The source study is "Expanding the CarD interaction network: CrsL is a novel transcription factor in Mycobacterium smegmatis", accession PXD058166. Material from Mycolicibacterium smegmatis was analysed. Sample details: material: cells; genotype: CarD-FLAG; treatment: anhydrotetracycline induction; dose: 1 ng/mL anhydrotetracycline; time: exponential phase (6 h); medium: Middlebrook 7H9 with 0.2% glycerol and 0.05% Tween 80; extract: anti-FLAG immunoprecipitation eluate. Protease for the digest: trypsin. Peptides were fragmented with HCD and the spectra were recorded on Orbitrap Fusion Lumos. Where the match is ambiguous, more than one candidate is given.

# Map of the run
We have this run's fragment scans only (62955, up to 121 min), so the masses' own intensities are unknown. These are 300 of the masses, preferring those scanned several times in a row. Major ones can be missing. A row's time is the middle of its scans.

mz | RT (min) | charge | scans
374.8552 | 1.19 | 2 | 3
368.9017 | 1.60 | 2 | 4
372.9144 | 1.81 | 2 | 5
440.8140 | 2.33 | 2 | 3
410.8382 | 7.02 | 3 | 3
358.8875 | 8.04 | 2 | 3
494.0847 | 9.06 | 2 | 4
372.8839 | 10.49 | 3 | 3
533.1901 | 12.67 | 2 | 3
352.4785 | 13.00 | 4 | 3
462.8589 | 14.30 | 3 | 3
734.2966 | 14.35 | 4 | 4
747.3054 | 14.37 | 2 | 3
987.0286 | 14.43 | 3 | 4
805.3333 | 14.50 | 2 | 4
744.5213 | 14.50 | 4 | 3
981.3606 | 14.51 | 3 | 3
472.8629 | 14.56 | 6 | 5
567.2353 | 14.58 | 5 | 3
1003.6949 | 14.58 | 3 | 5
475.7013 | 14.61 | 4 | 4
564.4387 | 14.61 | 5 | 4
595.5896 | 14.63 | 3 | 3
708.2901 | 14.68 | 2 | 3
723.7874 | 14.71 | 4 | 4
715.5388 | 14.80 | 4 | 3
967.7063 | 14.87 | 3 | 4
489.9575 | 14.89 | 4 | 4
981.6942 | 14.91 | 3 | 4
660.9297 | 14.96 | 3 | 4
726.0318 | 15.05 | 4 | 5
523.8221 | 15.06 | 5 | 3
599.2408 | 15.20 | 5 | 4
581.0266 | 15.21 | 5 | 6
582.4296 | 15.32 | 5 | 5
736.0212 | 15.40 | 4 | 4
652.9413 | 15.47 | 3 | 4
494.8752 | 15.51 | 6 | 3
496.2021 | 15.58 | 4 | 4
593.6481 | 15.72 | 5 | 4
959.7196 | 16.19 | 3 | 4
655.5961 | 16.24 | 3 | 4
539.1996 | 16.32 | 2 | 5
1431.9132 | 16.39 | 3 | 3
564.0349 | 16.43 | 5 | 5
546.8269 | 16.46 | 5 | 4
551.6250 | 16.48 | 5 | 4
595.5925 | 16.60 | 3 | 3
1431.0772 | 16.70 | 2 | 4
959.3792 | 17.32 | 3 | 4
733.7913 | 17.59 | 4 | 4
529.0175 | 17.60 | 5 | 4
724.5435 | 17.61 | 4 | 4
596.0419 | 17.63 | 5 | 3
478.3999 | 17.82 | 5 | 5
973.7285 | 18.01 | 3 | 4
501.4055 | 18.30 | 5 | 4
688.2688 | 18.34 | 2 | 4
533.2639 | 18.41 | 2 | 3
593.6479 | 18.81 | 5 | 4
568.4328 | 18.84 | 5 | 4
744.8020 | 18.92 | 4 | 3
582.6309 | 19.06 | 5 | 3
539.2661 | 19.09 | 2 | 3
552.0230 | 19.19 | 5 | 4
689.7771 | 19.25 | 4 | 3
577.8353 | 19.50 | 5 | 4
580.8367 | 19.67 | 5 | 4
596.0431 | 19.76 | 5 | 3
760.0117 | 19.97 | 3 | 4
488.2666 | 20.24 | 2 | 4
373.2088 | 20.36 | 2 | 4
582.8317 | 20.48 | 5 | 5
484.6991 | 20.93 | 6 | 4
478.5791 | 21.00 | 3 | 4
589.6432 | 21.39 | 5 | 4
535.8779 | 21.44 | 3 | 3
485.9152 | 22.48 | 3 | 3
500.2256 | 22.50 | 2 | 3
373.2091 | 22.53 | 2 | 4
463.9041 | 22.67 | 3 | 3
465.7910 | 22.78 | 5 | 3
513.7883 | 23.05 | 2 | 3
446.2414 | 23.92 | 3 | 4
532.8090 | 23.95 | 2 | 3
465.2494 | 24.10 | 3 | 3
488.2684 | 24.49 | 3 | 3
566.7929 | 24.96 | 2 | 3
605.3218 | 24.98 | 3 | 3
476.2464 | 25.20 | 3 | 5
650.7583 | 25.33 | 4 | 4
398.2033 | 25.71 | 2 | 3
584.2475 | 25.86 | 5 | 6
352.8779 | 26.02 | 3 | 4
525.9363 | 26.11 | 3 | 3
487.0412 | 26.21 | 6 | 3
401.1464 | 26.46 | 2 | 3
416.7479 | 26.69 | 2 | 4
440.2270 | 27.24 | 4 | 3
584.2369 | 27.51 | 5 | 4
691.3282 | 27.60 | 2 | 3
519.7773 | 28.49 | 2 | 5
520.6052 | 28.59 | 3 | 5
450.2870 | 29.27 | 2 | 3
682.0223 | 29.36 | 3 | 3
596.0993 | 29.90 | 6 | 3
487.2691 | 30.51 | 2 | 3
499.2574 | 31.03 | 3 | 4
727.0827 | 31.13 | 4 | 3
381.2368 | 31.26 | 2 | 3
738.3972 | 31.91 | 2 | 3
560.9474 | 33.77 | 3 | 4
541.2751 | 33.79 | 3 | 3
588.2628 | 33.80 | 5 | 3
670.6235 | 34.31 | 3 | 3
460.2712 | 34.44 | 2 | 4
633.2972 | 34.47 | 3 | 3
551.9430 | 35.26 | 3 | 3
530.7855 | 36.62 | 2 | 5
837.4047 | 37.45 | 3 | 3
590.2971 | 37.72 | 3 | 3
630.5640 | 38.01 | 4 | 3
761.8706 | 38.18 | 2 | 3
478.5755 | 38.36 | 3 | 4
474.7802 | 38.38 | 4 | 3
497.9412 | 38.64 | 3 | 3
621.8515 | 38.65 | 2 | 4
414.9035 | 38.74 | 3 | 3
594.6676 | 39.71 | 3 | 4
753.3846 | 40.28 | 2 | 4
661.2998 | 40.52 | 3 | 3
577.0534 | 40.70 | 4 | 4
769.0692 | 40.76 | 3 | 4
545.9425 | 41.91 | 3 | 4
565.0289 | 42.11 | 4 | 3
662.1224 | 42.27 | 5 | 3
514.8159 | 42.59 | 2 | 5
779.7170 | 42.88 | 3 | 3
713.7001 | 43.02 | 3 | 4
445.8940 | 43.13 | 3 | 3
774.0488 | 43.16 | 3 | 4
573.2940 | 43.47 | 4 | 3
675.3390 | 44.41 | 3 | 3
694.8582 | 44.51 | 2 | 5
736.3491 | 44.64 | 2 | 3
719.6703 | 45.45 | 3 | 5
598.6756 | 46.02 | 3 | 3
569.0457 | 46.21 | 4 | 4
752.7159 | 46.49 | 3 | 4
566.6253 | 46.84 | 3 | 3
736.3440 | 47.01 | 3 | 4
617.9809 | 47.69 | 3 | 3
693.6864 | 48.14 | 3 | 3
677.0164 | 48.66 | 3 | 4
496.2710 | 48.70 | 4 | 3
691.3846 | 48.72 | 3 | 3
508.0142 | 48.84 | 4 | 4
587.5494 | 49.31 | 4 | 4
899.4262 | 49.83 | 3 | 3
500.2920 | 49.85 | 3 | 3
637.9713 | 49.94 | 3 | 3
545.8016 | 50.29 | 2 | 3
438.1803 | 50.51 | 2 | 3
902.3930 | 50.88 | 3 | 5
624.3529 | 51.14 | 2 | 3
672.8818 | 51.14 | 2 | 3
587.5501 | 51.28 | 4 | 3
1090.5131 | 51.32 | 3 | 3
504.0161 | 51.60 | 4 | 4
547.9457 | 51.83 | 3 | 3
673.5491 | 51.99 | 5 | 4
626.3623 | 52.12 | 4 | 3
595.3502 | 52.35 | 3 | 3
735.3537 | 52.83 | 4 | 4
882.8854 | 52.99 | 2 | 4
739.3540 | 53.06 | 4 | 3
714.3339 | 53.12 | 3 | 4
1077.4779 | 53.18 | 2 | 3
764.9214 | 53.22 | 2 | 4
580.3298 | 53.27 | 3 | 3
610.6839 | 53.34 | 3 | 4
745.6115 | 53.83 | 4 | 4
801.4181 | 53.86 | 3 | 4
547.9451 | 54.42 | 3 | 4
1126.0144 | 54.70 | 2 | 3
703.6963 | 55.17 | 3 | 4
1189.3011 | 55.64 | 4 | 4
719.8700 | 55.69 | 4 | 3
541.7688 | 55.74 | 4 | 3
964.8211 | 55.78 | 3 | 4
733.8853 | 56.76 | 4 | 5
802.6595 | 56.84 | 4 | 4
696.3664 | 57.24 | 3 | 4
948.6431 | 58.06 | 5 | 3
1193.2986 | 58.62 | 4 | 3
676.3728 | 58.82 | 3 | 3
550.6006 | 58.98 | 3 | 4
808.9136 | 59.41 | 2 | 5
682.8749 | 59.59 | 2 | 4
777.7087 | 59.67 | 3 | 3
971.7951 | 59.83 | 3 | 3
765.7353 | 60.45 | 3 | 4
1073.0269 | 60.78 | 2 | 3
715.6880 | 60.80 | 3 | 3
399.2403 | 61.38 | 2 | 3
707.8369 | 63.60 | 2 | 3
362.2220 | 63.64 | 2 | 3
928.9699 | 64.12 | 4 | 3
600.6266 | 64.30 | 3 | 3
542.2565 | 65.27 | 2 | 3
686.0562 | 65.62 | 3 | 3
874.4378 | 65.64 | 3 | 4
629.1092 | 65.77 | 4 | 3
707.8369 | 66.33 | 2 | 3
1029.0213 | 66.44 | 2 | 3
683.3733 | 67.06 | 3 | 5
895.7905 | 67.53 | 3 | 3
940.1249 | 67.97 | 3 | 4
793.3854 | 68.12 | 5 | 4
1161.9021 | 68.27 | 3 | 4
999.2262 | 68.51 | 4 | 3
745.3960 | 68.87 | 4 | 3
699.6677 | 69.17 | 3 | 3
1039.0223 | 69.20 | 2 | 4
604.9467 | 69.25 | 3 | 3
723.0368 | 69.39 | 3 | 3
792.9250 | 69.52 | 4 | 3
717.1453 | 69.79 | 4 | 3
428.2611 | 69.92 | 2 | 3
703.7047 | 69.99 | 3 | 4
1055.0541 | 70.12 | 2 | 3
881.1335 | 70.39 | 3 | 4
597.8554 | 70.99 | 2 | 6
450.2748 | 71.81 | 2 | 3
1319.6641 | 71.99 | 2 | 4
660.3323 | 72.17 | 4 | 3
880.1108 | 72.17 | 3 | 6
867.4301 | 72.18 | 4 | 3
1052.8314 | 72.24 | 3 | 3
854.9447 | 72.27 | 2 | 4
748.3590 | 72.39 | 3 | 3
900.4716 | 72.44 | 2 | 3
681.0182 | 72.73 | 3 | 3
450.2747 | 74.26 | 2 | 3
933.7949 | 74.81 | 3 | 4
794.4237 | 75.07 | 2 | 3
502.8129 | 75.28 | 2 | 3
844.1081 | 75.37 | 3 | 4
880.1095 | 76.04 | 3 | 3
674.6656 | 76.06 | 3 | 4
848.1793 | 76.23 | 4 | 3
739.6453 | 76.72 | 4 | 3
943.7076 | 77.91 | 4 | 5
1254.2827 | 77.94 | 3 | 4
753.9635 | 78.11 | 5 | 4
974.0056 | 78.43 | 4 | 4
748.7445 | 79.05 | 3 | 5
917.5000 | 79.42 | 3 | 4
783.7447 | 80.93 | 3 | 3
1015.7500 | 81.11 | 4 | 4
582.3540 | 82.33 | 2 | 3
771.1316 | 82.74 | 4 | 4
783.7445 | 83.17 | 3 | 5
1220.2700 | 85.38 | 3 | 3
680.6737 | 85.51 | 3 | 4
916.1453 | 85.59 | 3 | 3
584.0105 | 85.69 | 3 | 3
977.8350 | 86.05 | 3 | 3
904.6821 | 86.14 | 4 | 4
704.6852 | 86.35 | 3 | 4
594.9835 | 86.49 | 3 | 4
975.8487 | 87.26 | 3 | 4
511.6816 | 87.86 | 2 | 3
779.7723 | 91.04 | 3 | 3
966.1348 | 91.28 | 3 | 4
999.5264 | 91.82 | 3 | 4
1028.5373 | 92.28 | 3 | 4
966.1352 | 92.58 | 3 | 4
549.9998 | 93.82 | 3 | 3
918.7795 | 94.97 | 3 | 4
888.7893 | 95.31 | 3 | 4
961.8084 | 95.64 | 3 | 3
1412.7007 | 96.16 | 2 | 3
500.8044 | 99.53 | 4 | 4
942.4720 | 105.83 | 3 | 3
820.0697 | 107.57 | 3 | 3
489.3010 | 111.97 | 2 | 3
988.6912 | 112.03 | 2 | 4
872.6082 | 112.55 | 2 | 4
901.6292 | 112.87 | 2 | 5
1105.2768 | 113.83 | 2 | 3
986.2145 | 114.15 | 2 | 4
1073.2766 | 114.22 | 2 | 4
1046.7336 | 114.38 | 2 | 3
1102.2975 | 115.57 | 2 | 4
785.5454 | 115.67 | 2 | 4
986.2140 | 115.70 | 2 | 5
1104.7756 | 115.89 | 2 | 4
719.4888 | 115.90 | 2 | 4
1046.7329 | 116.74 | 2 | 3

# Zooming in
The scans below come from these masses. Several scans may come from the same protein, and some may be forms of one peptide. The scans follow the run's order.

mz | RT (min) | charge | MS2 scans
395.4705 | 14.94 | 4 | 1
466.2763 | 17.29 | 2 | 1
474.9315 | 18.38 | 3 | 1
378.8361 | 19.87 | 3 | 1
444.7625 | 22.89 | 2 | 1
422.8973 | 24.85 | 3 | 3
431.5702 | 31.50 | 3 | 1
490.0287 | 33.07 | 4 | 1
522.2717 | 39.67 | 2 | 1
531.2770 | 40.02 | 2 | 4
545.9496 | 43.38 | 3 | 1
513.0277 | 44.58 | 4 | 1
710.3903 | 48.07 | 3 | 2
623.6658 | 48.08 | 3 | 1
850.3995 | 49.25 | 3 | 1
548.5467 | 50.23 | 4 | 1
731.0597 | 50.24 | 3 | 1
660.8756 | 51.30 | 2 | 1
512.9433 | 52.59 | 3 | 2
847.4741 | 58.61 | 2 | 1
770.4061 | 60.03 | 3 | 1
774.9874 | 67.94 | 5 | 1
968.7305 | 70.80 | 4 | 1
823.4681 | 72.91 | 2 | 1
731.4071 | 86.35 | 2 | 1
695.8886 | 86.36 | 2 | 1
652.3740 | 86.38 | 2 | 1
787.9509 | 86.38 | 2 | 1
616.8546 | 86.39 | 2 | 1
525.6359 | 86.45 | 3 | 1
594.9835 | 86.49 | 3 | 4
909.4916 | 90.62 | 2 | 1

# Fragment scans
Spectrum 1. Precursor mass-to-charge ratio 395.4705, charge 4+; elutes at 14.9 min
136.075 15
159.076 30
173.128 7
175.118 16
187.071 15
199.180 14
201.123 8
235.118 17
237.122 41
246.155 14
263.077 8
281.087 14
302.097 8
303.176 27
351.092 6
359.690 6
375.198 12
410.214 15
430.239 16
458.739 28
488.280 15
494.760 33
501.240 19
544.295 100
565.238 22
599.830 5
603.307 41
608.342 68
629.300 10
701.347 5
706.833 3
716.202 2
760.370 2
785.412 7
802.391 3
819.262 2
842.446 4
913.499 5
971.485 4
Ion assignments: 175.118 = y(1) +R | 303.176 = y(2) +Q | 430.239 = y(7)++ | 494.760 = y(8)++ +E | 544.295 = y(9)++ +V | 608.342 = y(10)++ +K | 201.123 = b(2) +VT | 842.446 = y(7)-NH3 | 971.485 = y(8)-NH3 | 599.830 = y(10)-NH3++ | 173.128 = a(2) | 136.075 = imm Y
Proposed sequence: VTYKVEATRVEQR, probability 0.99

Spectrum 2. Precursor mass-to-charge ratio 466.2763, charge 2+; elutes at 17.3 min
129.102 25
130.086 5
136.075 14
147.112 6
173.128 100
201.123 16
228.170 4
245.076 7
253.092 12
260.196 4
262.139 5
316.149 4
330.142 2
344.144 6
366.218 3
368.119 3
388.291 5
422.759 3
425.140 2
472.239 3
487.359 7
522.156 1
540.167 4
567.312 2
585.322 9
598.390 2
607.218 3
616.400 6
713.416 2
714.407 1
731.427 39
Ion assignments: 147.112 = y(1) +K | 260.196 = y(2) +I | 388.291 = y(3) +K | 487.359 = y(4) +V | 616.400 = y(5) +E | 731.427 = y(6) +D | 366.218 = y(6)++ | 422.759 = y(7)++ +I | 201.123 = b(2) +SI | 316.149 = b(3) +D | 129.102 = y(1)-H2O | 130.086 = y(1)-NH3 | 598.390 = y(5)-H2O | 713.416 = y(6)-H2O | 714.407 = y(6)-NH3 | 173.128 = a(2) | 228.170 = internal-VK | 245.076 = internal-DE | 344.144 = internal-DEV | 472.239 = internal-DEVK
Proposed sequence: SIDEVKIK, probability 0.99

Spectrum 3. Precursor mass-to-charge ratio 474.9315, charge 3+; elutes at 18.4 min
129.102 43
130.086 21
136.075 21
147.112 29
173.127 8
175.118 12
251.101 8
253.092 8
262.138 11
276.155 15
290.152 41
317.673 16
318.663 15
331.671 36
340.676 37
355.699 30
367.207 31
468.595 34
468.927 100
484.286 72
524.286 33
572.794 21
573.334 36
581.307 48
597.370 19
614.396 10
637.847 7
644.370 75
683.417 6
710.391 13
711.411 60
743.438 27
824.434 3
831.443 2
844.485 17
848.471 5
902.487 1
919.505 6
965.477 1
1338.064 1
Ion assignments: 175.118 = y(1) +R | 644.370 = y(6) | 743.438 = y(7) +V | 844.485 = y(8) +T | 290.152 = b(5)++ | 340.676 = b(6)++ +T | 965.477 = b(9) +VGE | 331.671 = b(6)-H2O++ | 468.927 = prec-H2O+++
Proposed sequence: REGVHTVGELVAR, probability 0.90
Further peaks fit a co-eluting peptide: RLVDLNHAQNIK, 3+, precursor 474.27. Ions: 147.112 = y(1) | 484.286 = b(4) | 573.334 = y(5) | 597.370 = b(5) | 710.391 = y(6) | 711.411 = b(6) | 824.434 = y(7) | 848.471 = b(7) | 919.505 = b(8)

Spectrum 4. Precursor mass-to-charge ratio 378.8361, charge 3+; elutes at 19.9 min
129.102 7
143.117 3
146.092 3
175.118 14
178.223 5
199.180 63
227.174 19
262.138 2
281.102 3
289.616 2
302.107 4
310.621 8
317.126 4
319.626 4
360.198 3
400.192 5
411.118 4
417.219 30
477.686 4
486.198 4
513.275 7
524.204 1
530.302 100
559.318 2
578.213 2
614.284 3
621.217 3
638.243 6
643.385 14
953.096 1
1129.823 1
Ion assignments: nothing assigned
Proposed sequence: not identified

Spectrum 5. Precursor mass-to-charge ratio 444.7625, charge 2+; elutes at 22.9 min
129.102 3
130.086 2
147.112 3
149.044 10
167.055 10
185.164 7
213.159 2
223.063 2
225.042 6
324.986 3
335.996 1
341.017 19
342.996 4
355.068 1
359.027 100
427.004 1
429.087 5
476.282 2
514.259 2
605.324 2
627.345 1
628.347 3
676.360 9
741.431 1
Ion assignments: 476.282 = y(4) | 605.324 = y(5) +E | 676.360 = y(6) +A | 213.159 = b(2) +LV | 185.164 = a(2)
Proposed sequence: LVAESLTR, probability 0.90

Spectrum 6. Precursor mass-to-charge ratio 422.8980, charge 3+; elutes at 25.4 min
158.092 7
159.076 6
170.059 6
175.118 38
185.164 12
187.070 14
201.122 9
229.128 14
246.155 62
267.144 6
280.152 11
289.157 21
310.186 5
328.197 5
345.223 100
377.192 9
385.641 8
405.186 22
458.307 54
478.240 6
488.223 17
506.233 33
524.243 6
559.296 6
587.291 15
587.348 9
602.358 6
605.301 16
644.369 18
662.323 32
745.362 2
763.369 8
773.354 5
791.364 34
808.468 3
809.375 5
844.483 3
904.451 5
Compared with scan 3, the neutral mass is about 156.10 Da lighter. The peaks in common include that scan's y(1), y(6) and y(8). Shifted by that mass: that scan's b(9) to 809.375 (b(8) here), y(7) to 587.348 (y(5) here).
Ion assignments: 175.118 = y(1) +R | 246.155 = y(2) +A | 345.223 = y(3) +V | 458.307 = y(4) +L | 587.348 = y(5) +E | 644.369 = y(6) +G | 844.483 = y(8) +TV | 187.070 = b(2) +EG | 524.243 = b(5) +VHT | 809.375 = b(8) +VGE | 405.186 = b(8)++ | 158.092 = y(1)-NH3 | 229.128 = y(2)-NH3 | 328.197 = y(3)-NH3 | 506.233 = b(5)-H2O | 605.301 = b(6)-H2O | 662.323 = b(7)-H2O | 791.364 = b(8)-H2O | 904.451 = b(9)-H2O | 159.076 = a(2) | 201.122 = internal-TV
Proposed sequence: EGVHTVGELVAR, probability 0.99

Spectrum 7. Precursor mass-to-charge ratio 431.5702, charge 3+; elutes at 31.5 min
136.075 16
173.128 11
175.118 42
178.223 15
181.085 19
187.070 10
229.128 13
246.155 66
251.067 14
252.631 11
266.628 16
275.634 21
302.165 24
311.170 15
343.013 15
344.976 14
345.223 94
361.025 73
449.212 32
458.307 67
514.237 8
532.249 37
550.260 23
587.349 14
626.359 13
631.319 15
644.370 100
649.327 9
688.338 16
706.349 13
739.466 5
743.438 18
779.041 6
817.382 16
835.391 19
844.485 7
Relative to scan 6, the neutral mass is about 26.02 Da heavier. Recurring here: that scan's y(1), y(2), y(3), y(4), y(5), y(6) and y(8). Shifted by that mass: that scan's b(5) to 550.260, b(8) to 835.391.
Ion assignments: 175.118 = y(1) +R | 246.155 = y(2) +A | 345.223 = y(3) +V | 458.307 = y(4) +L | 587.349 = y(5) +E | 644.370 = y(6) +G | 743.438 = y(7) +V | 844.485 = y(8) +T | 449.212 = b(4) | 550.260 = b(5) +T | 275.634 = b(5)++ | 649.327 = b(6) +V | 706.349 = b(7) +G | 835.391 = b(8) +E | 229.128 = y(2)-NH3 | 626.359 = y(6)-H2O | 532.249 = b(5)-H2O | 266.628 = b(5)-H2O++ | 631.319 = b(6)-H2O | 688.338 = b(7)-H2O | 817.382 = b(8)-H2O | 187.070 = internal-GE
Proposed sequence: [Delta:H(2)C(2)]-EGVHTVGELVAR, probability 0.75

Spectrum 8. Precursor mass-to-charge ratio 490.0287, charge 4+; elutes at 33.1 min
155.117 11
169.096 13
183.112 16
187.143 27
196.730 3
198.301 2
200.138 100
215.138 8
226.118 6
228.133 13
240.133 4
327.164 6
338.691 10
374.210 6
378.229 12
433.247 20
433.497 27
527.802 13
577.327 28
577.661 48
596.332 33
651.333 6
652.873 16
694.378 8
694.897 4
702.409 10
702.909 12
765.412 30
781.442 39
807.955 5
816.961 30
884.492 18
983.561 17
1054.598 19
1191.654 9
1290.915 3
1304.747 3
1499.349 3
Ion assignments: 378.229 = y(8)++ | 884.492 = y(9) +E | 983.561 = y(10) +V | 1054.598 = y(11) +A | 527.802 = y(11)++ | 1191.654 = y(12) +H | 596.332 = y(12)++ | 1304.747 = y(13) +I | 652.873 = y(13)++ | 702.409 = y(14)++ +V | 781.442 = y(16)++ +GT | 816.961 = y(17)++ +A | 577.327 = y(18)+++ +P | 433.247 = y(18)++++ | 228.133 = b(2) +NI | 807.955 = y(17)-H2O++ | 200.138 = a(2) | 169.096 = internal-PA | 226.118 = internal-PAG | 327.164 = internal-PAGT | 433.497 = y(18)++++ M+1 | 577.661 = y(18)+++ M+1 | 702.909 = y(14)++ M+1
Proposed sequence: NIPAGTVIHAVELRPGGGAK, probability 0.99

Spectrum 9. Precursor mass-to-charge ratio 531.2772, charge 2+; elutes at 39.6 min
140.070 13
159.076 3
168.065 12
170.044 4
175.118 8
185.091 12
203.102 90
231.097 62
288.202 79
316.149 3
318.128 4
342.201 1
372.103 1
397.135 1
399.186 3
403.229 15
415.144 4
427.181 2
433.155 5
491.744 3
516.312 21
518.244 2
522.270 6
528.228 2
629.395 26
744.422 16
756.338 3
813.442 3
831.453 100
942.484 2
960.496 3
Ion assignments: 175.118 = y(1) +R | 288.202 = y(2) +I | 403.229 = y(3) +D | 516.312 = y(4) +L | 629.395 = y(5) +L | 744.422 = y(6) +D | 831.453 = y(7) +S | 960.496 = y(8) +E | 231.097 = b(2) +TE | 318.128 = b(3) +S | 433.155 = b(4) +D | 813.442 = y(7)-H2O | 942.484 = y(8)-H2O | 415.144 = b(4)-H2O | 528.228 = b(5)-H2O | 756.338 = b(7)-H2O | 203.102 = a(2) | 522.270 = prec-H2O++ | 316.149 = internal-SDL | 342.201 = internal-DLL
Proposed sequence: TESDLLDIR, probability 0.99

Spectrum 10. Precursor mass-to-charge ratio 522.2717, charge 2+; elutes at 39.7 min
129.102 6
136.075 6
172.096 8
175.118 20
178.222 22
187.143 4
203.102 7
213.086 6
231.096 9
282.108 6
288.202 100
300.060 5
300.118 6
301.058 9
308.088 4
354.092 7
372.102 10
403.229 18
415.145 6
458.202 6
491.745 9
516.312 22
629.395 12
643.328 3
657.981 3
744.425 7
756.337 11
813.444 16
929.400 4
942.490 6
Relative to scan 9, the neutral mass is about 18.01 Da lighter. The peaks in common include scan 9's b(2), y(1), y(2), y(3), y(4), y(5) and y(6). Shifted by that mass: scan 9's b(3) to 300.118, b(4) to 415.145, y(7) to 813.444, y(8) to 942.490.
Ion assignments: 175.118 = y(1) +R | 288.202 = y(2) +I | 403.229 = y(3) +D | 516.312 = y(4) +L | 629.395 = y(5) +L | 744.425 = y(6) +D | 813.444 = y(7) +S[Dehydrated] | 942.490 = y(8) +E | 231.096 = b(2) +TE | 300.118 = b(3) +S[Dehydrated] | 415.145 = b(4) +D | 756.337 = b(7) +LLD | 213.086 = b(2)-H2O | 282.108 = b(3)-H2O | 203.102 = a(2)
Proposed sequence: TES[Dehydrated]DLLDIR, probability 0.90

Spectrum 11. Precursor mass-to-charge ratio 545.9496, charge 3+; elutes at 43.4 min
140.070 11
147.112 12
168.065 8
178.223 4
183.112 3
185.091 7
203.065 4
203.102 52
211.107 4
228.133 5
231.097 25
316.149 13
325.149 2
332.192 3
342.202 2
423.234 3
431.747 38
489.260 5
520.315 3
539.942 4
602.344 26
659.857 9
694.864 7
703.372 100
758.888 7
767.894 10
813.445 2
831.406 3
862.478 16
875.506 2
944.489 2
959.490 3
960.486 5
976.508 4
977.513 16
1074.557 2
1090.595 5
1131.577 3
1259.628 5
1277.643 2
Against scan 9, the neutral mass is about 574.29 Da heavier. Shared peaks include that scan's b(2). Shifted by that mass: that scan's y(2) to 862.478 (y(7) here), y(3) to 977.513 (y(8) here), y(4) to 1090.595 (y(9) here).
Ion assignments: 147.112 = y(1) +K | 332.192 = y(3) +GQ | 862.478 = y(7) | 431.747 = y(7)++ | 977.513 = y(8) +D | 489.260 = y(8)++ | 1090.595 = y(9) +L | 602.344 = y(10)++ +L | 659.857 = y(11)++ +D | 703.372 = y(12)++ +S | 767.894 = y(13)++ +E | 231.097 = b(2) +TE | 423.234 = y(7)-NH3++ | 960.486 = y(8)-NH3 | 694.864 = y(12)-NH3++ | 758.888 = y(13)-H2O++ | 203.102 = a(2) | 539.942 = prec-H2O+++ | 203.065 = internal-SD | 316.149 = internal-SDL | 342.202 = internal-DLL
Proposed sequence: TESDLLDIRNFGQK, probability 0.99

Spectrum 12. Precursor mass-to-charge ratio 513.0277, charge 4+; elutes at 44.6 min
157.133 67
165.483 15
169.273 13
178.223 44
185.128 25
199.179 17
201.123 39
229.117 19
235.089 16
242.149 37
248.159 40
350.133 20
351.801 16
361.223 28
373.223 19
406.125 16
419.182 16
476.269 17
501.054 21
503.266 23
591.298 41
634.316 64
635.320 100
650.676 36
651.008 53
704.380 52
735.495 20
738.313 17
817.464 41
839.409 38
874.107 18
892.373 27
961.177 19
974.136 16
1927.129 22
Ion assignments: 248.159 = y(2) +TK | 476.269 = y(4) +VE | 591.298 = y(5) +D | 704.380 = y(6) +I | 817.464 = y(7) +I | 650.676 = y(16)+++ | 229.117 = b(2) +VE | 201.123 = a(2) | 651.008 = y(16)+++ M+1
Proposed sequence: VEQRTDFDKLIIDVETK, probability 0.90

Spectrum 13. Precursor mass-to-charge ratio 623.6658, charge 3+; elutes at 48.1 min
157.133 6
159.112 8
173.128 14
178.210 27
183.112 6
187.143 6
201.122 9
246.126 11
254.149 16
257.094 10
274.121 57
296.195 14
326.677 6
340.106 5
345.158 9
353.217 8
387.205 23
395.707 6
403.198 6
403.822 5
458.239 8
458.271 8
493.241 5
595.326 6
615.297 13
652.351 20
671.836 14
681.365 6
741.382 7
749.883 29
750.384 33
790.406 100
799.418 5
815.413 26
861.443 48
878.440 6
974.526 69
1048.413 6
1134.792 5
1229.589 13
Ion assignments: 458.271 = y(4) | 595.326 = y(5) +H | 652.351 = y(6) +G | 326.677 = y(6)++ | 815.413 = y(7) +Y | 1229.589 = y(11) | 615.297 = y(11)++ | 671.836 = y(12)++ +L | 749.883 = b(15)++ | 799.418 = b(16)++ +V | 741.382 = y(14)-NH3++ | 254.149 = b(3)-H2O | 353.217 = b(4)-H2O | 790.406 = b(16)-H2O++ | 750.384 = b(15)++ M+1
Proposed sequence: GLTVGVLDADIYGHSVPR, probability 0.90
Further peaks fit a co-eluting peptide: LC[Carbamidomethyl]LAPNGDLFK, 2+, precursor 624.33. Ions: 274.121 = b(2) | 387.205 = b(3) | 458.239 = b(4) | 861.443 = y(8) | 974.526 = y(9)

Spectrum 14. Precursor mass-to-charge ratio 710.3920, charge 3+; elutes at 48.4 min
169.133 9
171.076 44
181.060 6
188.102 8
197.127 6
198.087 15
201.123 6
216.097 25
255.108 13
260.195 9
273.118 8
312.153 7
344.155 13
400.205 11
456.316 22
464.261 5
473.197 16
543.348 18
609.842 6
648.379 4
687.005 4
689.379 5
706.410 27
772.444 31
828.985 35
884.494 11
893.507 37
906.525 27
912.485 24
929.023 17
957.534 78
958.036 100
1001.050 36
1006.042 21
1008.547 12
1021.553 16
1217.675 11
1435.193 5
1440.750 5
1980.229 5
Ion assignments: 260.195 = y(2) +LK | 456.316 = y(4) +PV | 543.348 = y(5) +S | 706.410 = y(6) +Y | 906.525 = y(8) +SI | 1021.553 = y(9) +D | 1217.675 = y(11) +PV | 772.444 = y(14)++ +GRI | 828.985 = y(15)++ +I | 893.507 = y(16)++ +E | 929.023 = y(17)++ +A | 957.534 = y(18)++ +G | 1001.050 = y(19)++ +S | 216.097 = b(2) +[Carbamidomethyl]-AS | 273.118 = b(3) +G | 344.155 = b(4) +A | 473.197 = b(5) +E | 400.205 = b(8)++ +IGR | 912.485 = b(9) +I | 689.379 = y(6)-NH3 | 884.494 = y(16)-H2O++ | 198.087 = b(2)-H2O | 255.108 = b(3)-H2O | 188.102 = a(2) | 169.133 = internal-PV-CO | 197.127 = internal-PV | 201.123 = internal-SI | 312.153 = internal-PVD | 958.036 = y(18)++ M+1
Proposed sequence: [Carbamidomethyl]-ASGAEIGRIPVDSIYSPVLK, probability 0.85

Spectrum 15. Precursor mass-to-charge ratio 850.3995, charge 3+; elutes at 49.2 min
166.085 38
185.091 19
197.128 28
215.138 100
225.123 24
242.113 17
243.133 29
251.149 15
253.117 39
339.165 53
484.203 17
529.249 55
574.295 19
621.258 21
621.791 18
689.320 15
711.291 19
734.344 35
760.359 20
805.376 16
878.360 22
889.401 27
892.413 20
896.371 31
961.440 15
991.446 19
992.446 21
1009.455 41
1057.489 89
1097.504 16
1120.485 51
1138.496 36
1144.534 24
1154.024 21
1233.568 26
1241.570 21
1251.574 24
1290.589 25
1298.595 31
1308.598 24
Ion assignments: 166.085 = y(1) +F | 253.117 = y(2) +S | 574.295 = y(5) +HIA | 689.320 = y(6) +D | 760.359 = y(7) +A | 889.401 = y(8) +E | 1057.489 = y(10) +PA | 529.249 = y(10)++ | 1241.570 = y(12) +PS | 1298.595 = y(13) +G | 1154.024 = y(22)++ | 243.133 = b(2) +EL | 896.371 = b(8) | 1009.455 = b(9) +I | 1138.496 = b(10) +E | 1251.574 = b(11) +I | 1308.598 = b(12) +G | 225.123 = b(2)-H2O | 339.165 = b(3)-H2O | 878.360 = b(8)-H2O | 991.446 = b(9)-H2O | 1120.485 = b(10)-H2O | 1233.568 = b(11)-H2O | 1290.589 = b(12)-H2O | 215.138 = a(2) | 185.091 = internal-PS | 242.113 = internal-GPS | 251.149 = internal-HI | 484.203 = internal-PAEAD | 621.258 = internal-PAEADH | 992.446 = b(9)-H2O M+1
Proposed sequence: ELNADSEHIEIGPSPAEADHIASF, probability 0.99

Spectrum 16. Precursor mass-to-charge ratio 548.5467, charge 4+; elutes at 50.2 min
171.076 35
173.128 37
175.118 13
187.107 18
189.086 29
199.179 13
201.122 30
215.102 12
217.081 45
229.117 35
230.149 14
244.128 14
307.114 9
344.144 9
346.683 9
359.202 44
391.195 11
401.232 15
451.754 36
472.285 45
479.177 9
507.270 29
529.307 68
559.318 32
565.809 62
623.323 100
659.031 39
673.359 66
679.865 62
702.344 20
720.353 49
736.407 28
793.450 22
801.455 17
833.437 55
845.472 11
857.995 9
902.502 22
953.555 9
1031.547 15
Ion assignments: 175.118 = y(1) +R | 359.202 = y(3) +SP | 472.285 = y(4) +I | 559.318 = y(5) +S | 673.359 = y(6) +N | 801.455 = y(7) +K | 401.232 = y(7)++ | 902.502 = y(8) +T | 451.754 = y(8)++ | 1031.547 = y(9) +E | 565.809 = y(10)++ +V | 623.323 = y(11)++ +D | 679.865 = y(12)++ +I | 736.407 = y(13)++ +I | 659.031 = y(17)+++ | 217.081 = b(2) +TD | 479.177 = b(4) +FD | 720.353 = b(6) +KL | 833.437 = b(7) +I | 507.270 = y(9)-H2O++ | 702.344 = b(6)-H2O | 189.086 = a(2) | 173.128 = internal-SI-CO | 187.107 = internal-DV-CO | 201.122 = internal-SI | 215.102 = internal-DV | 229.117 = internal-ID | 230.149 = internal-TK | 244.128 = internal-DK | 344.144 = internal-DVE | 391.195 = internal-FDK
Proposed sequence: TDFDKLIIDVETKNSISPR, probability 0.99

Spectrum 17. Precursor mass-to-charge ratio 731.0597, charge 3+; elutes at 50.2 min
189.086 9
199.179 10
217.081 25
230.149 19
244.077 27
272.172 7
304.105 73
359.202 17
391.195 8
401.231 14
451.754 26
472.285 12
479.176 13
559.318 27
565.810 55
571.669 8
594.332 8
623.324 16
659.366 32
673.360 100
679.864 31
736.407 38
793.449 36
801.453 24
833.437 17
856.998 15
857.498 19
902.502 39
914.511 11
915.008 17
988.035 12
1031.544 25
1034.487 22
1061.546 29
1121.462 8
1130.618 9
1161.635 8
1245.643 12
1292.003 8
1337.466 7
Same neutral mass as scan 16, at another charge and at about the same time. The peaks in common include scan 16's y(7)++, y(8), y(8)++, y(9), y(10)++, y(11)++, y(12)++ and y(13)++.
Ion assignments: 272.172 = y(2) +PR | 359.202 = y(3) +S | 472.285 = y(4) +I | 559.318 = y(5) +S | 673.360 = y(6) +N | 801.453 = y(7) +K | 401.231 = y(7)++ | 902.502 = y(8) +T | 451.754 = y(8)++ | 1031.544 = y(9) +E | 1130.618 = y(10) +V | 565.810 = y(10)++ | 1245.643 = y(11) +D | 623.324 = y(11)++ | 679.864 = y(12)++ +I | 736.407 = y(13)++ +I | 856.998 = y(15)++ +KL | 914.511 = y(16)++ +D | 988.035 = y(17)++ +F | 217.081 = b(2) +TD | 479.176 = b(4) +FD | 833.437 = b(7) +KLI | 1061.546 = b(9) +ID | 189.086 = a(2) | 230.149 = internal-TK | 391.195 = internal-FDK | 857.498 = y(15)++ M+1 | 915.008 = y(16)++ M+1
Proposed sequence: TDFDKLIIDVETKNSISPR, probability 0.99

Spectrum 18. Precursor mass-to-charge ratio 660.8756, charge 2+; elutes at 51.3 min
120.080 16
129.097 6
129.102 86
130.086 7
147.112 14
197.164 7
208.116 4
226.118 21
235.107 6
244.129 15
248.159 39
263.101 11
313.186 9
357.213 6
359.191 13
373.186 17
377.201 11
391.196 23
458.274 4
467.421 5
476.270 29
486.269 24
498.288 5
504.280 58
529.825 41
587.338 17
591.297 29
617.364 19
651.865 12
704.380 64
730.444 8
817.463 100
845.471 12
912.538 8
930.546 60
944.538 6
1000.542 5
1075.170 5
Relative to scan 12, the neutral mass is about 728.35 Da lighter. The peaks in common include scan 12's y(2), y(4), y(5), y(6) and y(7).
Ion assignments: 147.112 = y(1) +K | 248.159 = y(2) +T | 377.201 = y(3) +E | 476.270 = y(4) +V | 591.297 = y(5) +D | 704.380 = y(6) +I | 817.463 = y(7) +I | 930.546 = y(8) +L | 529.825 = y(9)++ +K | 587.338 = y(10)++ +D | 263.101 = b(2) +FD | 391.196 = b(3) +K | 504.280 = b(4) +L | 617.364 = b(5) +I | 730.444 = b(6) +I | 845.471 = b(7) +D | 944.538 = b(8) +V | 129.102 = y(1)-H2O | 130.086 = y(1)-NH3 | 359.191 = y(3)-H2O | 912.538 = y(8)-H2O | 373.186 = b(3)-H2O | 486.269 = b(4)-H2O | 357.213 = b(6)-NH3++ | 235.107 = a(2) | 651.865 = prec-H2O++ | 244.129 = internal-DK | 120.080 = imm F
Proposed sequence: FDKLIIDVETK, probability 0.99

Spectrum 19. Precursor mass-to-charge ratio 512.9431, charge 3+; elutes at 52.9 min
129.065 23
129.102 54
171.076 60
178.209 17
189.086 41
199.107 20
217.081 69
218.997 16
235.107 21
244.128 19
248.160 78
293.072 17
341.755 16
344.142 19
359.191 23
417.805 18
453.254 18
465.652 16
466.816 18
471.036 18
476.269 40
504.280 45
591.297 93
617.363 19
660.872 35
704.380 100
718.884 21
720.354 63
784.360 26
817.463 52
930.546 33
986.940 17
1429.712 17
Against scan 18, this peptide measures about 216.07 Da heavier. Shared peaks include scan 18's y(2), y(4), y(5), y(6), y(7) and y(8). Moved by the same mass: that scan's b(4) to 720.354 (b(6) here).
Ion assignments: 248.160 = y(2) +TK | 476.269 = y(4) +VE | 591.297 = y(5) +D | 704.380 = y(6) +I | 817.463 = y(7) +I | 930.546 = y(8) +L | 660.872 = y(11)++ +FDK | 217.081 = b(2) +TD | 720.354 = b(6) | 129.102 = y(1)-H2O | 359.191 = y(3)-H2O | 189.086 = a(2) | 244.128 = internal-DK | 344.142 = internal-DVE | 504.280 = internal-FDKL
Proposed sequence: TDFDKLIIDVETK, probability 0.99

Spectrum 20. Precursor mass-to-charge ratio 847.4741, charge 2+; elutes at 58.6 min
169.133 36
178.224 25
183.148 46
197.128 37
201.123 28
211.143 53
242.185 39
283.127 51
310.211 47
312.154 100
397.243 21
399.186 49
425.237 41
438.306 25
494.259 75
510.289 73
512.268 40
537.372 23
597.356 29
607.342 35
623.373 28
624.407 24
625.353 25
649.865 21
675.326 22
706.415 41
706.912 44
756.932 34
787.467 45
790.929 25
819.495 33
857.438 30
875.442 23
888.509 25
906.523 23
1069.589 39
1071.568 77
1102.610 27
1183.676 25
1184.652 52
Ion assignments: 283.127 = y(2) +TY | 510.289 = y(4) +KV | 623.373 = y(5) +L | 819.495 = y(7) +PV | 906.523 = y(8) +S | 1069.589 = y(9) +Y | 790.929 = y(14)++ | 211.143 = b(2) +IP | 310.211 = b(3) +V | 425.237 = b(4) +D | 512.268 = b(5) +S | 625.353 = b(6) +I | 875.442 = b(8) +YS | 1071.568 = b(10) +PV | 1184.652 = b(11) +L | 706.415 = b(13)++ +KV | 756.932 = b(14)++ +T | 888.509 = y(8)-H2O | 494.259 = b(5)-H2O | 607.342 = b(6)-H2O | 857.438 = b(8)-H2O | 183.148 = a(2) | 397.243 = a(4) | 597.356 = a(6) | 169.133 = internal-PV-CO | 197.128 = internal-PV | 201.123 = internal-SI | 242.185 = internal-LK | 312.154 = internal-PVD | 399.186 = internal-PVDS | 438.306 = internal-PVLK | 537.372 = internal-PVLKV | 706.912 = b(13)++ M+1
Proposed sequence: IPVDSIYSPVLKVTY, probability 0.99

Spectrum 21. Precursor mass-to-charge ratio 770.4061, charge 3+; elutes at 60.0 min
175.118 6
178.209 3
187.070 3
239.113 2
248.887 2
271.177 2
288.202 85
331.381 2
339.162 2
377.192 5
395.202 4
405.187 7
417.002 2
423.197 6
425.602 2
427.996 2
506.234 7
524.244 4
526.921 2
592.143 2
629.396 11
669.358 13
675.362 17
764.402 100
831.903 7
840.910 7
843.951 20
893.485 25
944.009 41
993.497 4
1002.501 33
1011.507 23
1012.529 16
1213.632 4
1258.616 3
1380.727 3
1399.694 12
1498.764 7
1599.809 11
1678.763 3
Relative to scan 6, this peptide measures about 1042.52 Da heavier. The peaks in common include that scan's b(2), b(5), b(8)++ and y(1).
Ion assignments: 175.118 = y(1) +R | 288.202 = y(2) +I | 629.396 = y(5) +LLD | 843.951 = y(15)++ | 893.485 = y(16)++ +V | 944.009 = y(17)++ +T | 1012.529 = y(18)++ +H | 187.070 = b(2) +EG | 423.197 = b(4) +VH | 524.244 = b(5) +T | 405.187 = b(8)++ +VGE | 675.362 = b(13)++ | 840.910 = b(16)++ +ESD | 1011.507 = b(19)++ +LLD | 271.177 = y(2)-NH3 | 506.234 = b(5)-H2O | 831.903 = b(16)-H2O++ | 1002.501 = b(19)-H2O++ | 395.202 = a(4) | 764.402 = prec-H2O+++ | 239.113 = internal-HT
Proposed sequence: EGVHTVGELVARTESDLLDIR, probability 0.99

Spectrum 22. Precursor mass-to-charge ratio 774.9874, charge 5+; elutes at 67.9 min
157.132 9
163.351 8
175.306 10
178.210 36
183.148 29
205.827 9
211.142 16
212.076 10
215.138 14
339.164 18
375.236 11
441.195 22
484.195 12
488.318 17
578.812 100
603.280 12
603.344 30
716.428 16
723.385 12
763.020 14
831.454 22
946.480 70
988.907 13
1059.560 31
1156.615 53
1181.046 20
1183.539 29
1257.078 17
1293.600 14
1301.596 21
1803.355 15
Ion assignments: 375.236 = y(3) +TVR | 488.318 = y(4) +L | 603.344 = y(5) +D | 716.428 = y(6) +L | 831.454 = y(7) +D | 946.480 = y(8) +D | 1059.560 = y(9) +I | 1156.615 = y(10) +P | 578.812 = y(10)++ | 1301.596 = b(25)++ | 339.164 = b(3)-H2O | 1183.539 = b(23)-H2O++ | 1257.078 = b(24)-H2O++ | 215.138 = a(2) | 183.148 = internal-LP-CO | 211.142 = internal-LP | 441.195 = internal-PIDD
Proposed sequence: ELNADSEHIEIGPSPAEADHIASFALPIDDLDLTVR, probability 0.90

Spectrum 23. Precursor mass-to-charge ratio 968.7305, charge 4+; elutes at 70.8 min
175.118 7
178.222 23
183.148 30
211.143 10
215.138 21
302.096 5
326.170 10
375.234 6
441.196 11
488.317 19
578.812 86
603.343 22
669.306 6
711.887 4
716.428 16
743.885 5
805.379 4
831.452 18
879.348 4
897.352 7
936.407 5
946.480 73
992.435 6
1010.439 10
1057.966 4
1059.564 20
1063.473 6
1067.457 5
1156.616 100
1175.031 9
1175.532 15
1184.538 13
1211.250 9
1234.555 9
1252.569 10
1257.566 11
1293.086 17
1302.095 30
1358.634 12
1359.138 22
Against scan 22, the neutral mass is about 0.99 Da heavier. Recurring here: that scan's y(4), y(5), y(6), y(7), y(8), y(9), y(10) and y(10)++. Moved by the same mass, divided by the ion's charge: scan 22's b(25)++ to 1302.095.
Ion assignments: 175.118 = y(1) +R | 375.234 = y(3) +TV | 488.317 = y(4) +L | 603.343 = y(5) +D | 716.428 = y(6) +L | 831.452 = y(7) +D | 946.480 = y(8) +D | 1059.564 = y(9) +I | 1156.616 = y(10) +P | 578.812 = y(10)++ | 897.352 = b(8) | 1010.439 = b(9) +I | 1252.569 = b(11) +EI | 1302.095 = b(25)++ | 1358.634 = b(26)++ +L | 879.348 = b(8)-H2O | 992.435 = b(9)-H2O | 1234.555 = b(11)-H2O | 1184.538 = b(23)-NH3++ | 1257.566 = b(24)-H2O++ | 1293.086 = b(25)-H2O++ | 215.138 = a(2) | 183.148 = internal-LP-CO | 211.143 = internal-LP | 302.096 = internal-N[Deamidated]AD | 326.170 = internal-PID | 441.196 = internal-PIDD | 669.306 = internal-PIDDLD | 1359.138 = b(26)++ M+1
Proposed sequence: ELN[Deamidated]ADSEHIEIGPSPAEADHIASFALPIDDLDLTVR, probability 0.80

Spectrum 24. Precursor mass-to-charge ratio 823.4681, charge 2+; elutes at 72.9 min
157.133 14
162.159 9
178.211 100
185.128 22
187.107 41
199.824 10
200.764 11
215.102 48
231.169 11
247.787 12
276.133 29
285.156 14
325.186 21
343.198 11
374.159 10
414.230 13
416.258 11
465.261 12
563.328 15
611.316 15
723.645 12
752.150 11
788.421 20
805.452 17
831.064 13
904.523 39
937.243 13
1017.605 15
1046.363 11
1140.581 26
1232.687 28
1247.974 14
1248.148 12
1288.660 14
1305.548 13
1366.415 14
Ion assignments: 416.258 = y(4) | 563.328 = y(5) +F | 805.452 = y(7) +EL | 904.523 = y(8) +V | 1017.605 = y(9) +L | 1232.687 = y(12) +GGT | 185.128 = b(2) +AL | 343.198 = b(4) +AS | 414.230 = b(5) +A | 788.421 = y(7)-NH3 | 325.186 = b(4)-H2O | 611.316 = b(8)-H2O | 157.133 = a(2)
Proposed sequence: ALASAGGTLVELFGLAR, probability 0.99

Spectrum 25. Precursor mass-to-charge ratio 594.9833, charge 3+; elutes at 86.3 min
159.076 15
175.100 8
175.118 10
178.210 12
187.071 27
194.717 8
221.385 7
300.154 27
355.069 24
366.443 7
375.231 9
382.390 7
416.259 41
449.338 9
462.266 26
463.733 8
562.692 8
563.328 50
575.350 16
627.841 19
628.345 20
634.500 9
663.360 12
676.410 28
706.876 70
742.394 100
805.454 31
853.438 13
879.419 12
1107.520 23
Ion assignments: nothing assigned
Proposed sequence: no confident match

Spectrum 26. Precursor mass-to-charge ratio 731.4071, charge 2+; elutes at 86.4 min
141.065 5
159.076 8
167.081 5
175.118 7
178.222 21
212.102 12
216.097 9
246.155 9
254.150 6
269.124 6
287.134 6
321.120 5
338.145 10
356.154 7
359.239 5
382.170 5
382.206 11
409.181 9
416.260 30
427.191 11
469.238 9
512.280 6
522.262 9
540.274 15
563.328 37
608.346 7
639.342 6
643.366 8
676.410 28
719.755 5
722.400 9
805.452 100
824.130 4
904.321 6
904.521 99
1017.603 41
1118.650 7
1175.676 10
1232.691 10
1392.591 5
Relative to scan 24, the neutral mass is about 184.12 Da lighter. The peaks in common include scan 24's y(4), y(5), y(7), y(8), y(9) and y(12). Shifted by that mass: scan 24's b(4) to 159.076 (b(2) here).
Ion assignments: 175.118 = y(1) +R | 246.155 = y(2) +A | 359.239 = y(3) +L | 416.260 = y(4) +G | 563.328 = y(5) +F | 676.410 = y(6) +L | 805.452 = y(7) +E | 904.521 = y(8) +V | 1017.603 = y(9) +L | 1118.650 = y(10) +T | 1175.676 = y(11) +G | 1232.691 = y(12) +G | 159.076 = b(2) +AS | 287.134 = b(4) +AG | 643.366 = y(13)-H2O++ | 141.065 = b(2)-H2O | 212.102 = b(3)-H2O | 269.124 = b(4)-H2O | 427.191 = b(6)-H2O | 540.274 = b(7)-H2O | 639.342 = b(8)-H2O | 722.400 = prec-H2O++ | 216.097 = internal-SAG
Proposed sequence: ASAGGTLVELFGLAR, probability 0.99

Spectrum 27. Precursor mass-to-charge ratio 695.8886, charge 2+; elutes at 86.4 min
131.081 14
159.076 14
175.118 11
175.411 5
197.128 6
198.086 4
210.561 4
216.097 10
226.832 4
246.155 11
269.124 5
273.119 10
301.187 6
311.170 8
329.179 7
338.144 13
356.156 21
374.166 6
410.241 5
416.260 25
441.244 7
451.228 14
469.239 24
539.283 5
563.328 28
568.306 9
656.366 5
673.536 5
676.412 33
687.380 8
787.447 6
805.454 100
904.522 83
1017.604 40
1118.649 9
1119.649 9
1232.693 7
Relative to scan 26, the neutral mass is about 71.04 Da lighter. The peaks in common include that scan's y(4), y(5), y(6), y(7), y(8), y(9), y(10) and y(12). Moved by the same mass: that scan's b(4) to 216.097 (b(3) here).
Ion assignments: 175.118 = y(1) +R | 246.155 = y(2) +A | 416.260 = y(4) +GL | 563.328 = y(5) +F | 676.412 = y(6) +L | 805.454 = y(7) +E | 904.522 = y(8) +V | 1017.604 = y(9) +L | 1118.649 = y(10) +T | 1232.693 = y(12) +GG | 159.076 = b(2) +SA | 216.097 = b(3) +G | 273.119 = b(4) +G | 374.166 = b(5) +T | 787.447 = y(7)-H2O | 198.086 = b(3)-H2O | 356.156 = b(5)-H2O | 469.239 = b(6)-H2O | 568.306 = b(7)-H2O | 131.081 = a(2) | 329.179 = internal-GGTL | 1119.649 = y(10) M+1
Proposed sequence: SAGGTLVELFGLAR, probability 0.99

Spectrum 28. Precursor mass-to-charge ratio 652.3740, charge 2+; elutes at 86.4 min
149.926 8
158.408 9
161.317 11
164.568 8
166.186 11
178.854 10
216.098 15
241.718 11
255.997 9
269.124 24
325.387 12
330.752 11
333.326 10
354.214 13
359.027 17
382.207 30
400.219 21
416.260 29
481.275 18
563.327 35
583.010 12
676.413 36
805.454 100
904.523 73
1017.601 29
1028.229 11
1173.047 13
Compared with scan 27, this peptide measures about 87.03 Da lighter. Shared peaks include that scan's y(4), y(5), y(6), y(7), y(8) and y(9).
Ion assignments: 416.260 = y(4) | 563.327 = y(5) +F | 676.413 = y(6) +L | 805.454 = y(7) +E | 904.523 = y(8) +V | 1017.601 = y(9) +L | 400.219 = b(5) | 269.124 = b(4)-H2O | 382.207 = b(5)-H2O | 481.275 = b(6)-H2O | 216.098 = internal-GGT
Proposed sequence: AGGTLVELFGLAR, probability 0.99

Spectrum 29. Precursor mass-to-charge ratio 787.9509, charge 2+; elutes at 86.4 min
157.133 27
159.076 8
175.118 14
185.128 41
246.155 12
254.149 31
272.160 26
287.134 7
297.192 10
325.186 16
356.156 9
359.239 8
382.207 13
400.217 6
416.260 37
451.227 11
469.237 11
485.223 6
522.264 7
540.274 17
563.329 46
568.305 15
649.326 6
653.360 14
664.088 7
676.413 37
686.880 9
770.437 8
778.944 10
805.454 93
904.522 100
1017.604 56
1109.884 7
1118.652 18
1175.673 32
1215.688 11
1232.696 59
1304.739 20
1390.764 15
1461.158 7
Compared with scan 24, the neutral mass is about 71.03 Da lighter. Shared peaks include that scan's y(4), y(5), y(7), y(8), y(9) and y(12). Shifted by that mass: scan 24's b(4) to 272.160 (b(3) here).
Ion assignments: 175.118 = y(1) +R | 246.155 = y(2) +A | 359.239 = y(3) +L | 416.260 = y(4) +G | 563.329 = y(5) +F | 676.413 = y(6) +L | 805.454 = y(7) +E | 904.522 = y(8) +V | 1017.604 = y(9) +L | 1118.652 = y(10) +T | 1175.673 = y(11) +G | 1232.696 = y(12) +G | 1390.764 = y(14) +SA | 185.128 = b(2) +LA | 272.160 = b(3) +S | 400.217 = b(5) +AG | 770.437 = b(9) | 686.880 = y(14)-H2O++ | 254.149 = b(3)-H2O | 325.186 = b(4)-H2O | 382.207 = b(5)-H2O | 540.274 = b(7)-H2O | 653.360 = b(8)-H2O | 157.133 = a(2) | 778.944 = prec-H2O++ | 159.076 = internal-AS | 287.134 = internal-ASAG
Proposed sequence: LASAGGTLVELFGLAR, probability 0.99

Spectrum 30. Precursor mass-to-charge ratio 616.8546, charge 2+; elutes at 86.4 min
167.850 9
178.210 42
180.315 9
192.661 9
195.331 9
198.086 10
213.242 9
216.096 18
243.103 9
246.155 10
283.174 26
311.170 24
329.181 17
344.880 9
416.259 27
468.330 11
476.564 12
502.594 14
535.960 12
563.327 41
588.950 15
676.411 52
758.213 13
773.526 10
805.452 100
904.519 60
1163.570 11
Relative to scan 28, the neutral mass is about 71.04 Da lighter. The peaks in common include that scan's y(4), y(5), y(6), y(7) and y(8). Shifted by that mass: that scan's b(5) to 329.181 (b(4) here).
Ion assignments: 246.155 = y(2) +AR | 416.259 = y(4) +GL | 563.327 = y(5) +F | 676.411 = y(6) +L | 805.452 = y(7) +E | 904.519 = y(8) +V | 216.096 = b(3) +GGT | 329.181 = b(4) +L | 198.086 = b(3)-H2O | 311.170 = b(4)-H2O
Proposed sequence: GGTLVELFGLAR, probability 0.99

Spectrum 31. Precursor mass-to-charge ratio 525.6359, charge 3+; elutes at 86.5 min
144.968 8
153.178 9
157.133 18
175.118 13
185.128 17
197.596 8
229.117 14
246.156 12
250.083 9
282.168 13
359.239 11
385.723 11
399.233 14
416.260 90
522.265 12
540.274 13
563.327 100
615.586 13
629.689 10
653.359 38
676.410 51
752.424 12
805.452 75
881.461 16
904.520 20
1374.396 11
Same neutral mass as scan 29, in a different charge state and at about the same time. Shared peaks include that scan's y(1), y(2), y(3), y(4), y(5), y(6), y(7) and y(8).
Ion assignments: 175.118 = y(1) +R | 246.156 = y(2) +A | 359.239 = y(3) +L | 416.260 = y(4) +G | 563.327 = y(5) +F | 282.168 = y(5)++ | 676.410 = y(6) +L | 805.452 = y(7) +E | 904.520 = y(8) +V | 185.128 = b(2) +LA | 399.233 = y(4)-NH3 | 540.274 = b(7)-H2O | 653.359 = b(8)-H2O | 752.424 = b(9)-H2O | 881.461 = b(10)-H2O | 157.133 = a(2) | 229.117 = internal-VE
Proposed sequence: LASAGGTLVELFGLAR, probability 0.99

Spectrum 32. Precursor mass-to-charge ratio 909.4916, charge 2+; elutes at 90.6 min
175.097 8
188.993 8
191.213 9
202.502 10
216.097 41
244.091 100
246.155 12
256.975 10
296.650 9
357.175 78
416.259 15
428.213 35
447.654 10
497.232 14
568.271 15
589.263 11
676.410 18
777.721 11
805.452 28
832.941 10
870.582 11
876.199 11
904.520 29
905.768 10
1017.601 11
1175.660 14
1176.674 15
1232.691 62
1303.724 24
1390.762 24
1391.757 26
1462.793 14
Against scan 24, the neutral mass is about 172.05 Da heavier. The peaks in common include that scan's y(4), y(7), y(8), y(9) and y(12). Shifted by that mass: that scan's b(2) to 357.175 (b(3) here).
Ion assignments: 246.155 = y(2) +AR | 416.259 = y(4) +GL | 676.410 = y(6) +LF | 805.452 = y(7) +E | 904.520 = y(8) +V | 1017.601 = y(9) +L | 1232.691 = y(12) +GGT | 1303.724 = y(13) +A | 1390.762 = y(14) +S | 244.091 = b(2) +[Carbamidomethyl]-DA | 357.175 = b(3) +L | 428.213 = b(4) +A | 497.232 = b(5)-H2O | 568.271 = b(6)-H2O | 216.097 = a(2) | 1391.757 = y(14) M+1
Proposed sequence: [Carbamidomethyl]-DALASAGGTLVELFGLAR, probability 0.75

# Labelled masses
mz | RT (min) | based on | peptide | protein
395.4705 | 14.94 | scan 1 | VTYKVEATRVEQR | rpoA
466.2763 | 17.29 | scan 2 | SIDEVKIK | rpoA
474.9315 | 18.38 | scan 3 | REGVHTVGELVAR | rpoA
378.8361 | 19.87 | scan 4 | unassigned | -
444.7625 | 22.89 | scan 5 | LVAESLTR | Iron-sulfur cluster carrier protein (A0R2D0)
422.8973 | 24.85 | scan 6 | EGVHTVGELVAR | rpoA
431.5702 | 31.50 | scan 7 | [Delta:H(2)C(2)]-EGVHTVGELVAR (uncertain) | rpoA, if the peptide is right
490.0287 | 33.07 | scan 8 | NIPAGTVIHAVELRPGGGAK | rplB
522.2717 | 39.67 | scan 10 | TES[Dehydrated]DLLDIR | rpoA
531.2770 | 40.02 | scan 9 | TESDLLDIR | rpoA
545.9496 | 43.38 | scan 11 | TESDLLDIRNFGQK | rpoA
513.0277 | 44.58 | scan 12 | VEQRTDFDKLIIDVETK | rpoA
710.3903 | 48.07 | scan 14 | [Carbamidomethyl]-ASGAEIGRIPVDSIYSPVLK | rpoA
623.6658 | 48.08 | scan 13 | GLTVGVLDADIYGHSVPR | Iron-sulfur cluster carrier protein (A0R2D0)
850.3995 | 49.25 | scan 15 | ELNADSEHIEIGPSPAEADHIASF | rpoA
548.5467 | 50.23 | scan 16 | TDFDKLIIDVETKNSISPR | rpoA
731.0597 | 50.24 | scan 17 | TDFDKLIIDVETKNSISPR | rpoA
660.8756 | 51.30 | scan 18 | FDKLIIDVETK | rpoA
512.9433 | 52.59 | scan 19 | TDFDKLIIDVETK | rpoA
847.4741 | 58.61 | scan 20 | IPVDSIYSPVLKVTY | rpoA
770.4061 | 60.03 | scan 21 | EGVHTVGELVARTESDLLDIR | rpoA
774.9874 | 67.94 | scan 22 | ELNADSEHIEIGPSPAEADHIASFALPIDDLDLTVR | rpoA
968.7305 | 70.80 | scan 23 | ELN[Deamidated]ADSEHIEIGPSPAEADHIASFALPIDDLDLTVR (uncertain) | rpoA, if the peptide is right
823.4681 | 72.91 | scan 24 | ALASAGGTLVELFGLAR | rpoA
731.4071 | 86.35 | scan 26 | ASAGGTLVELFGLAR | rpoA
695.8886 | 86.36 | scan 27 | SAGGTLVELFGLAR | rpoA
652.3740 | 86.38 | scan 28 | AGGTLVELFGLAR | rpoA
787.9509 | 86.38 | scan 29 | LASAGGTLVELFGLAR | rpoA
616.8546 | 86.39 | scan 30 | GGTLVELFGLAR | rpoA
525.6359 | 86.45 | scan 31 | LASAGGTLVELFGLAR | rpoA
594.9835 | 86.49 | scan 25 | unassigned | -
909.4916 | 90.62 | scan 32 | [Carbamidomethyl]-DALASAGGTLVELFGLAR (uncertain) | rpoA, if the peptide is right

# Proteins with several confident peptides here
- Scans 1, 2, 3, 6, 9, 10, 11, 12, 14, 15, 16, 17, 18, 19, 20, 21, 22, 24, 26, 27, 28, 29, 30 and 31: 21 peptides of DNA-directed RNA polymerase subunit alpha (rpoA, A0QSL8). These scans cover residues 154-205, 207-259 and 266-300 of its 350 residues. Scans 7, 23 and 32 may belong here too.
- Scans 5 and 13: 2 peptides of Iron-sulfur cluster carrier protein (MSMEG_5068, A0R2D0). These scans cover residues 144-161 and 305-312 of its 379 residues.